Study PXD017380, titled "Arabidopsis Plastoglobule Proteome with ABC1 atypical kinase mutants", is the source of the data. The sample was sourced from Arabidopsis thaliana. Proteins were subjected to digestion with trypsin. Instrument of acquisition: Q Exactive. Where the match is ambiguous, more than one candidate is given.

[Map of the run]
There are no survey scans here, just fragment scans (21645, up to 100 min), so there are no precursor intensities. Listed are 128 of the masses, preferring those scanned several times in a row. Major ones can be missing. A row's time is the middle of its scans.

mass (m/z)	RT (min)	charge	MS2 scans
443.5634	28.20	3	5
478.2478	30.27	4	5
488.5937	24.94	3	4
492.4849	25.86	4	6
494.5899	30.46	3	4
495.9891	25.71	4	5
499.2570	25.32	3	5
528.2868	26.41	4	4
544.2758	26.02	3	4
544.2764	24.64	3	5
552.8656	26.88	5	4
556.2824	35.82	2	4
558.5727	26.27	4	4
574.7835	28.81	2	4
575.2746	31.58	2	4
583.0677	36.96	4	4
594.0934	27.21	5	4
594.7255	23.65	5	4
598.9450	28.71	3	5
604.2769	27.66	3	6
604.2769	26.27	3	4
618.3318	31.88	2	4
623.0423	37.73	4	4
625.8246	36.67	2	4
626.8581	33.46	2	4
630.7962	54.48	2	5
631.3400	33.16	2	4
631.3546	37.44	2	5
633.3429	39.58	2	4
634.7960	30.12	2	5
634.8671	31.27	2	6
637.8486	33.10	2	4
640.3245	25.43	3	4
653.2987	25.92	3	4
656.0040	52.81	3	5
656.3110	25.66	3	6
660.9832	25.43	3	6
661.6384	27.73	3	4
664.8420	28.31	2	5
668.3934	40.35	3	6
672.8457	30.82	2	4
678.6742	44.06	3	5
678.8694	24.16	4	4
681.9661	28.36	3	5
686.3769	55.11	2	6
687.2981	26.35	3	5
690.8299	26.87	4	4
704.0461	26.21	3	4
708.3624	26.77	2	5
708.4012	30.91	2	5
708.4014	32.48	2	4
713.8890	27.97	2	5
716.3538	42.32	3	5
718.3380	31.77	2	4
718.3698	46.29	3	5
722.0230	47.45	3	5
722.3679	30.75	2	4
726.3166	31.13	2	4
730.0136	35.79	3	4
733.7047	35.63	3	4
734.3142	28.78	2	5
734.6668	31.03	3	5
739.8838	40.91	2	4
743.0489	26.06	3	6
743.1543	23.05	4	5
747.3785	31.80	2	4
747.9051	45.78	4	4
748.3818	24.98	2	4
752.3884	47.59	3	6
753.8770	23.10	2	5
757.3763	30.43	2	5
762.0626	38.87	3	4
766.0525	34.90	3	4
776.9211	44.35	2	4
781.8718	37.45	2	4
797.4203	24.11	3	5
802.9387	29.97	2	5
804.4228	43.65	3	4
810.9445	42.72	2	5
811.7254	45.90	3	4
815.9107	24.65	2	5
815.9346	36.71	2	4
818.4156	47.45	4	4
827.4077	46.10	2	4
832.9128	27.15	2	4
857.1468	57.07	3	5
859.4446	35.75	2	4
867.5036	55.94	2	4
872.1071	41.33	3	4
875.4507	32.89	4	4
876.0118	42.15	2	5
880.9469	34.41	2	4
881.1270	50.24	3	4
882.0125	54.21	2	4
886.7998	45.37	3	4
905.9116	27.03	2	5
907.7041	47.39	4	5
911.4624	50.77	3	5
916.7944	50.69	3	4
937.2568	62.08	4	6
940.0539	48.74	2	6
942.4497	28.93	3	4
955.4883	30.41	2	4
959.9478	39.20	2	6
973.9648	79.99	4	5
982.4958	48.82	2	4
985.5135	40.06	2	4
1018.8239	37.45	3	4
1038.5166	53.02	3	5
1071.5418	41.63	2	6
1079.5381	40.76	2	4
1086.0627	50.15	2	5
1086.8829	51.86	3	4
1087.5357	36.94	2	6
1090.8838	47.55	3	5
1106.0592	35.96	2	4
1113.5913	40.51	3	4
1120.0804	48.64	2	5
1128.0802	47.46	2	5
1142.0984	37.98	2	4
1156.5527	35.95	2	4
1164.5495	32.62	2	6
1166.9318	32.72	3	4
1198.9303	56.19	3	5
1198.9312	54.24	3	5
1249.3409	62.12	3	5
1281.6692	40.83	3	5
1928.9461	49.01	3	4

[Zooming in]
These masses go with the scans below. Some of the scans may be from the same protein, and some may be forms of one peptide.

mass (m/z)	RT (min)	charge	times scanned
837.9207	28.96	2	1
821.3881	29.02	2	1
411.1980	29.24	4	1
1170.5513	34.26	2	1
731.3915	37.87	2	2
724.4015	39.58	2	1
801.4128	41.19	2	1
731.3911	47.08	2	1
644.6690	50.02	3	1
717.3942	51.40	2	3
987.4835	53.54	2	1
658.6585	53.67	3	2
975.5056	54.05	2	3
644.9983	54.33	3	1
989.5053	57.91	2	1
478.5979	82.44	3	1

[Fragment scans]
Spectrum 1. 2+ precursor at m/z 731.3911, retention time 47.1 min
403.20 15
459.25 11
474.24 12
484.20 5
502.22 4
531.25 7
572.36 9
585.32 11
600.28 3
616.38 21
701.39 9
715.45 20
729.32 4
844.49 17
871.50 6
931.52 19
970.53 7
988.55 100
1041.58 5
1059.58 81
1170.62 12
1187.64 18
Leading candidate: [Formyl]-FVQAGSEVSALLGR
Assignment confidence: 0.85
Peak identities: b3+ 403.20 | b4+ 474.24 | y12-H2O++ 585.32 | b6-H2O+ 600.28 | y6+ 616.38 | y7+ 715.45 | b7-H2O+ 729.32 | y8+ 844.49 | y9+ 931.52 | y10-H2O+ 970.53 | y10+ 988.55 | y11-H2O+ 1041.58 | y11+ 1059.58 | y12-NH3+ 1170.62 | y12+ 1187.64

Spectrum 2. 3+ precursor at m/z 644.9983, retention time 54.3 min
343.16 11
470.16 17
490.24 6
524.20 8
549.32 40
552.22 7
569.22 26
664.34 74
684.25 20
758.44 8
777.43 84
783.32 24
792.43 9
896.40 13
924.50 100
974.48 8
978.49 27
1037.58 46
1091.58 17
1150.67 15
Leading candidate: DVN[Ammonia-loss]EQDVLLFIDNIFR
Assignment confidence: 0.50
Not ruled out: DVNEQ[Ammonia-loss]DVLLFIDNIFR, probability 0.20
Peak identities for the leading candidate: int N[Ammonia-loss]EQD 470.16 | y4+ 549.32 | b5+ 569.22 | y5+ 664.34 | b6+ 684.25 | y6+ 777.43 | b7+ 783.32 | b8+ 896.40 | y7+ 924.50 | y8+ 1037.58 | y9+ 1150.67

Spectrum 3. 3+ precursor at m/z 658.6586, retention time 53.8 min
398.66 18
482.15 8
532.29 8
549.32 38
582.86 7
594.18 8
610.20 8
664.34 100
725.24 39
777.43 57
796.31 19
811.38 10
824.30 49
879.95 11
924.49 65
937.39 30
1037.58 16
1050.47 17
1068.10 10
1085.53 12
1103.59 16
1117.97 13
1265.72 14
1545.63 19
Leading candidate: DVNEQDVLLFIDNIFR plus an aluminium ion in place of three protons (+23.958 Da), site not determined
Assignment confidence: 0.90
Peak identities: b4+ 482.15 | y4-NH3+ 532.29 | y4+ 549.32 | b5+ 610.20 | y5+ 664.34 | b6+ 725.24 | y6+ 777.43 | a7+ 796.31 | b7+ 824.30 | y7+ 924.49 | b8+ 937.39 | y8+ 1037.58 | b9+ 1050.47

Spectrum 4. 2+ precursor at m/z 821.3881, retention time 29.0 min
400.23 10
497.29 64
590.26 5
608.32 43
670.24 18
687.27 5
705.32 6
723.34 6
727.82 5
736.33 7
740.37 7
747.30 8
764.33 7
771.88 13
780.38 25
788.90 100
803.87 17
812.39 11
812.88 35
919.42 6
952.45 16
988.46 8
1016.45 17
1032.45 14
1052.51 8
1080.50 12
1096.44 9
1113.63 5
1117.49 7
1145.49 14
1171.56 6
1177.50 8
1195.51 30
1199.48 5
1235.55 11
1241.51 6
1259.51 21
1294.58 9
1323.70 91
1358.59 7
Leading candidate: VALVYGQM[Oxidation]NEPPGAR with an aluminium ion in place of three protons (+23.958 Da) (unlocalised)
Assignment confidence: 0.90
Peak identities: y4+ 400.23 | y5+ 497.29 | y13-NH3++ 727.82 | y13++ 736.33 | y7-NH3+ 747.30 | y7+ 764.33 | prec-H2O++ 812.39 | prec-NH3++ 812.88 | y10-CH4SO+ 1032.45 | y10+ 1096.44 | b10+ 1145.49 | y11-CH4SO+ 1195.51 | y11-H2O+ 1241.51 | y11+ 1259.51 | y12-CH4SO+ 1294.58 | y12+ 1358.59

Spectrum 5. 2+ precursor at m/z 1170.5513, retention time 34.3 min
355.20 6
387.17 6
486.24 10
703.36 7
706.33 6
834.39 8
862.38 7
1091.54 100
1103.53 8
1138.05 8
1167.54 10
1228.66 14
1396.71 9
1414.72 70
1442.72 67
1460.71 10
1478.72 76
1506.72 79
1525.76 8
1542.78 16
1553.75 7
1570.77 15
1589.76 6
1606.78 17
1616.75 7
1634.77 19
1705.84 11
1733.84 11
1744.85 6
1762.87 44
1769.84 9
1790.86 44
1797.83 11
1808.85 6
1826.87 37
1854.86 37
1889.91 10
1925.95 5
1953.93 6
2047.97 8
Leading candidate: no confident match

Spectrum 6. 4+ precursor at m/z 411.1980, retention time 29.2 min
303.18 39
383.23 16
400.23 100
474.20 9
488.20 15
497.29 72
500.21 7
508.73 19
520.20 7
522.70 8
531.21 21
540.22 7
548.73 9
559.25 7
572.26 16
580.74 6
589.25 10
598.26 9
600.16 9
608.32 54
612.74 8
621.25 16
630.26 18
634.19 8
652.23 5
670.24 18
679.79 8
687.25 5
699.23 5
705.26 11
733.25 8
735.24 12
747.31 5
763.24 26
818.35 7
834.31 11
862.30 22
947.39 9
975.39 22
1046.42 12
Leading candidate: VALVYGQM[Oxidation]NEPPGAR with an aluminium ion in place of three protons (+23.958 Da) (unlocalised)
Assignment confidence: 0.40
Peak identities: y3+ 303.18 | y4+ 400.23 | y5+ 497.29 | y10-NH3++ 540.22 | y10++ 548.73 | y11-CH4SO++ 598.26 | y11-H2O++ 621.25 | y11++ 630.26 | y12++ 679.79 | y7-NH3+ 747.31

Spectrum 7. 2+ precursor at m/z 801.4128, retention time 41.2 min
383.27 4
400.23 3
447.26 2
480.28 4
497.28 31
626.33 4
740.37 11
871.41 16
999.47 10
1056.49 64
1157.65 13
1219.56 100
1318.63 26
Against scan 4, this peptide measures about 39.95 Da lighter. Recurring here: that scan's y5+. Shifted by that mass: that scan's y10+ to 1056.49, y11+ to 1219.56, y12+ to 1318.63.
Leading candidate: VALVYGQMNEPPGAR
Assignment confidence: 0.99
Peak identities: b4+ 383.27 | int ALVY 447.26 | y5+ 497.28 | y6+ 626.33 | y7+ 740.37 | y8+ 871.41 | y9+ 999.47 | y10+ 1056.49 | y11+ 1219.56 | y12+ 1318.63

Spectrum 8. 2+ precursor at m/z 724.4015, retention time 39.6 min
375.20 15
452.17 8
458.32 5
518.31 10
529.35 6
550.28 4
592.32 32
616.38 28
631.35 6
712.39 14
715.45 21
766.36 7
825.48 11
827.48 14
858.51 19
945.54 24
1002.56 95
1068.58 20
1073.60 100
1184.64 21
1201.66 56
Leading candidate: FVQAGSE[Methyl]VSALLGR
Assignment confidence: 0.90
Peak identities: b3+ 375.20 | y5+ 529.35 | y12-H2O++ 592.32 | y6+ 616.38 | y7+ 715.45 | y8+ 858.51 | y9+ 945.54 | y10+ 1002.56 | y11+ 1073.60 | y12-NH3+ 1184.64 | y12+ 1201.66

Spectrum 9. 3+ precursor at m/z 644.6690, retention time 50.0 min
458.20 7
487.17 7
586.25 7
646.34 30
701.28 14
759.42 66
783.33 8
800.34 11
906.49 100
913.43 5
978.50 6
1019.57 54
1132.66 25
Leading candidate: DVNEQDVLLFID[Dehydrated]NIFR
Assignment confidence: 0.80
Peak identities: b4+ 458.20 | b5+ 586.25 | y5+ 646.34 | b6+ 701.28 | y6+ 759.42 | b7-NH3+ 783.33 | b7+ 800.34 | y7+ 906.49 | b8+ 913.43 | y8+ 1019.57 | y9+ 1132.66

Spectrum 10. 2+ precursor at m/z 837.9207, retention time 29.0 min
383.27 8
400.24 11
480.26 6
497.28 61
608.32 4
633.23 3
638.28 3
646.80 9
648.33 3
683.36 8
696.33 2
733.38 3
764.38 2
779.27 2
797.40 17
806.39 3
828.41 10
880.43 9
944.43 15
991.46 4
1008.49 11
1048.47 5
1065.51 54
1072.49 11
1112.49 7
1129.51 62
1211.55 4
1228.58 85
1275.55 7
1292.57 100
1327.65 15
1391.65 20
Against scan 4, this peptide measures about 33.07 Da heavier. Recurring here: scan 4's y4+ and y5+. Moved by the same mass: that scan's y7+ to 797.40, y10+ to 1129.51, y11+ to 1292.57, y12+ to 1391.65.
Leading candidate: VALVYGQM[Oxidation]NE[Carbamidomethyl]PPGAR
Assignment confidence: 0.90
Peak identities: b4+ 383.27 | y4+ 400.24 | y5-NH3+ 480.26 | y5+ 497.28 | y11-NH3++ 638.28 | y11++ 646.80 | y6+ 683.36 | y12++ 696.33 | y7+ 797.40 | y8-CH4SO+ 880.43 | y8+ 944.43 | y10-CH4SO+ 1065.51 | y9+ 1072.49 | y10-NH3+ 1112.49 | y10+ 1129.51 | y11-CH4SO+ 1228.58 | y11-NH3+ 1275.55 | y11+ 1292.57 | y12-CH4SO+ 1327.65 | y12+ 1391.65

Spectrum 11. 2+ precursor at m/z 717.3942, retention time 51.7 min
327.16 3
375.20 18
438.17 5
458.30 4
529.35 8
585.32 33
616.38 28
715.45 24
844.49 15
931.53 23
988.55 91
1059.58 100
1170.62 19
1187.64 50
Against scan 8, this peptide measures about 14.01 Da lighter. Shared peaks include that scan's b3+, y5+, y6+ and y7+. Shifted by that mass: that scan's y8+ to 844.49, y9+ to 931.53, y10+ to 988.55, y11+ to 1059.58, y12+ to 1187.64.
Leading candidate: FVQAGSEVSALLGR
Assignment confidence: 0.99
Peak identities: b3+ 375.20 | y4+ 458.30 | y5+ 529.35 | y12-H2O++ 585.32 | y6+ 616.38 | y7+ 715.45 | y8+ 844.49 | y9+ 931.53 | y10+ 988.55 | y11+ 1059.58 | y12-NH3+ 1170.62 | y12+ 1187.64

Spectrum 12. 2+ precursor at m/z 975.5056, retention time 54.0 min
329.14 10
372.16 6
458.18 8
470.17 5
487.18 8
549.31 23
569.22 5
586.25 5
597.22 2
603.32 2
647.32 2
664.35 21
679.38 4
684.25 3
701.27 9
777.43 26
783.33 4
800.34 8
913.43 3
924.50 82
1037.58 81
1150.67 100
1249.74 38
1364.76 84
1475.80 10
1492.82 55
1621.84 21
Against scan 3, the neutral mass is about 23.96 Da lighter. The peaks in common include that scan's y4+, y5+, y6+, y7+ and y8+. Shifted by that mass: scan 3's b4+ to 458.18, b5+ to 586.25, b6+ to 701.27, b7+ to 800.34, b8+ to 913.43.
Leading candidate: DVNEQDVLLFIDNIFR
Assignment confidence: 0.99
Peak identities: b3+ 329.14 | int NEQ 372.16 | b4+ 458.18 | int NEQD 487.18 | y4+ 549.31 | b5-NH3+ 569.22 | b5+ 586.25 | y5-NH3+ 647.32 | y5+ 664.35 | b6-NH3+ 684.25 | b6+ 701.27 | y6+ 777.43 | b7-NH3+ 783.33 | b7+ 800.34 | b8+ 913.43 | y7+ 924.50 | y8+ 1037.58 | y9+ 1150.67 | y10+ 1249.74 | y11+ 1364.76 | y12-NH3+ 1475.80 | y12+ 1492.82 | y13+ 1621.84

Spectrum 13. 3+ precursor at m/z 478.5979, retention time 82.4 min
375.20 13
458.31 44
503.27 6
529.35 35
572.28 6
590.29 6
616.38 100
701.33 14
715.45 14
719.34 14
The same neutral mass as scan 11, in a different charge state, but 31 min later. The peaks in common include scan 11's b3+, y4+, y5+, y6+ and y7+.
Leading candidate: FVQAGSEVSALLGR
Assignment confidence: 0.99
Peak identities: b3+ 375.20 | y4+ 458.31 | b5+ 503.27 | y5+ 529.35 | b6-H2O+ 572.28 | b6+ 590.29 | y6+ 616.38 | b7-H2O+ 701.33 | y7+ 715.45 | b7+ 719.34

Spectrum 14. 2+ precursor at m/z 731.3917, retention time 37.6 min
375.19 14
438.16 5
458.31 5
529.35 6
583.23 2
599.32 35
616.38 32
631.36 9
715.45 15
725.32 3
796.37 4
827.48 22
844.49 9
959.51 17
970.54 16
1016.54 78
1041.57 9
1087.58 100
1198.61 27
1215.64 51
Same precursor as scan 1, but 9 min earlier. A modification may sit on another residue here, which would move the fragments between the two sites. The peaks in common include that scan's y6+, y7+ and y8+.
Leading candidate: FVQAGS[Formyl]EVSALLGR
Assignment confidence: 0.90
Peak identities: y4+ 458.31 | y5+ 529.35 | y12-H2O++ 599.32 | y6+ 616.38 | y7+ 715.45 | y8+ 844.49 | y9+ 959.51 | y10+ 1016.54 | y11+ 1087.58 | y12-NH3+ 1198.61 | y12+ 1215.64

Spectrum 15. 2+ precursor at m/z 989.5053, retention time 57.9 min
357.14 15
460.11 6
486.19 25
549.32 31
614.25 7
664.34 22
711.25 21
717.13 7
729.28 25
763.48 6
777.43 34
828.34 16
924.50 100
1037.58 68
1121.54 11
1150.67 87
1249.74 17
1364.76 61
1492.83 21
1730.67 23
Relative to scan 12, the neutral mass is about 28.00 Da heavier. The peaks in common include scan 12's y5+, y6+, y7+, y8+, y9+, y10+, y11+ and y12+. Shifted by that mass: scan 12's b3+ to 357.14, b4+ to 486.19, b5+ to 614.25, b6+ to 729.28, b7+ to 828.34.
Leading candidate: [Formyl]-DVNEQDVLLFIDNIFR
Assignment confidence: 0.85
Peak identities: b3+ 357.14 | b4+ 486.19 | y4+ 549.32 | b5+ 614.25 | y5+ 664.34 | b6-H2O+ 711.25 | b6+ 729.28 | y6+ 777.43 | b7+ 828.34 | y7+ 924.50 | y8+ 1037.58 | y9+ 1150.67 | y10+ 1249.74 | y11+ 1364.76 | y12+ 1492.83

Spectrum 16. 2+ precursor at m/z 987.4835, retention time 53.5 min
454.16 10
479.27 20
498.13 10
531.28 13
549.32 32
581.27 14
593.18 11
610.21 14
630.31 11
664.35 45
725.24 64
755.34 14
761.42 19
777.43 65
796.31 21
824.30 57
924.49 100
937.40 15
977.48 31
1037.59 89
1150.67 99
Same neutral mass as scan 3, at another charge and at about the same time. Recurring here: scan 3's b6+, b7+, b8+, y4+, y5+, y6+, y7+ and y8+.
Leading candidate: DVNEQDVLLFIDNIFR, carrying an aluminium ion in place of three protons (+23.958 Da) at an undetermined site
Assignment confidence: 0.90
Peak identities: y4+ 549.32 | b5-NH3+ 593.18 | b5+ 610.21 | y5+ 664.35 | b6+ 725.24 | y6+ 777.43 | a7+ 796.31 | b7+ 824.30 | y7+ 924.49 | b8+ 937.40 | y8+ 1037.59 | y9+ 1150.67

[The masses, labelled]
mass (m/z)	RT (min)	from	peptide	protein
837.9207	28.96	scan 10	VALVYGQM[Oxidation]NE[Carbamidomethyl]PPGAR	atpB
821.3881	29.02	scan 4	VALVYGQM[Oxidation]NEPPGAR, carrying an aluminium ion in place of three protons (+23.958 Da) at an undetermined site	atpB
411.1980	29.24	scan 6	VALVYGQM[Oxidation]NEPPGAR, carrying an aluminium ion in place of three protons (+23.958 Da) at an undetermined site (only a guess)	atpB, if the peptide is right
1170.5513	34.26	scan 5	unknown	-
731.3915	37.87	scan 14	FVQAGS[Formyl]EVSALLGR	atpB
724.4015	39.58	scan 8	FVQAGSE[Methyl]VSALLGR	atpB
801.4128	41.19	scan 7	VALVYGQMNEPPGAR	atpB
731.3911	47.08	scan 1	[Formyl]-FVQAGSEVSALLGR	atpB
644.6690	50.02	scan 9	DVNEQDVLLFID[Dehydrated]NIFR (uncertain)	atpB, if the peptide is right
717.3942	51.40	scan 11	FVQAGSEVSALLGR	atpB
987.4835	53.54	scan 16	DVNEQDVLLFIDNIFR + an aluminium ion in place of three protons (+23.958 Da) (site open)	atpB
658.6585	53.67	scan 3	DVNEQDVLLFIDNIFR and an aluminium ion in place of three protons (+23.958 Da), position not fixed by the fragments	atpB
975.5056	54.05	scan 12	DVNEQDVLLFIDNIFR	atpB
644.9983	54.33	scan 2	DVN[Ammonia-loss]EQDVLLFIDNIFR (uncertain)	atpB, if the peptide is right
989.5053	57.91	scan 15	[Formyl]-DVNEQDVLLFIDNIFR	atpB
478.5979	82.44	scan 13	FVQAGSEVSALLGR	atpB

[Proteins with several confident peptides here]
- Scans 1, 3, 4, 7, 8, 10, 11, 12, 13, 14, 15 and 16: 3 peptides of ATP synthase subunit beta, chloroplastic (atpB, P19366). These scans cover residues 232-246 and 262-291 of its 498 residues. Scans 2, 6 and 9 may belong here too.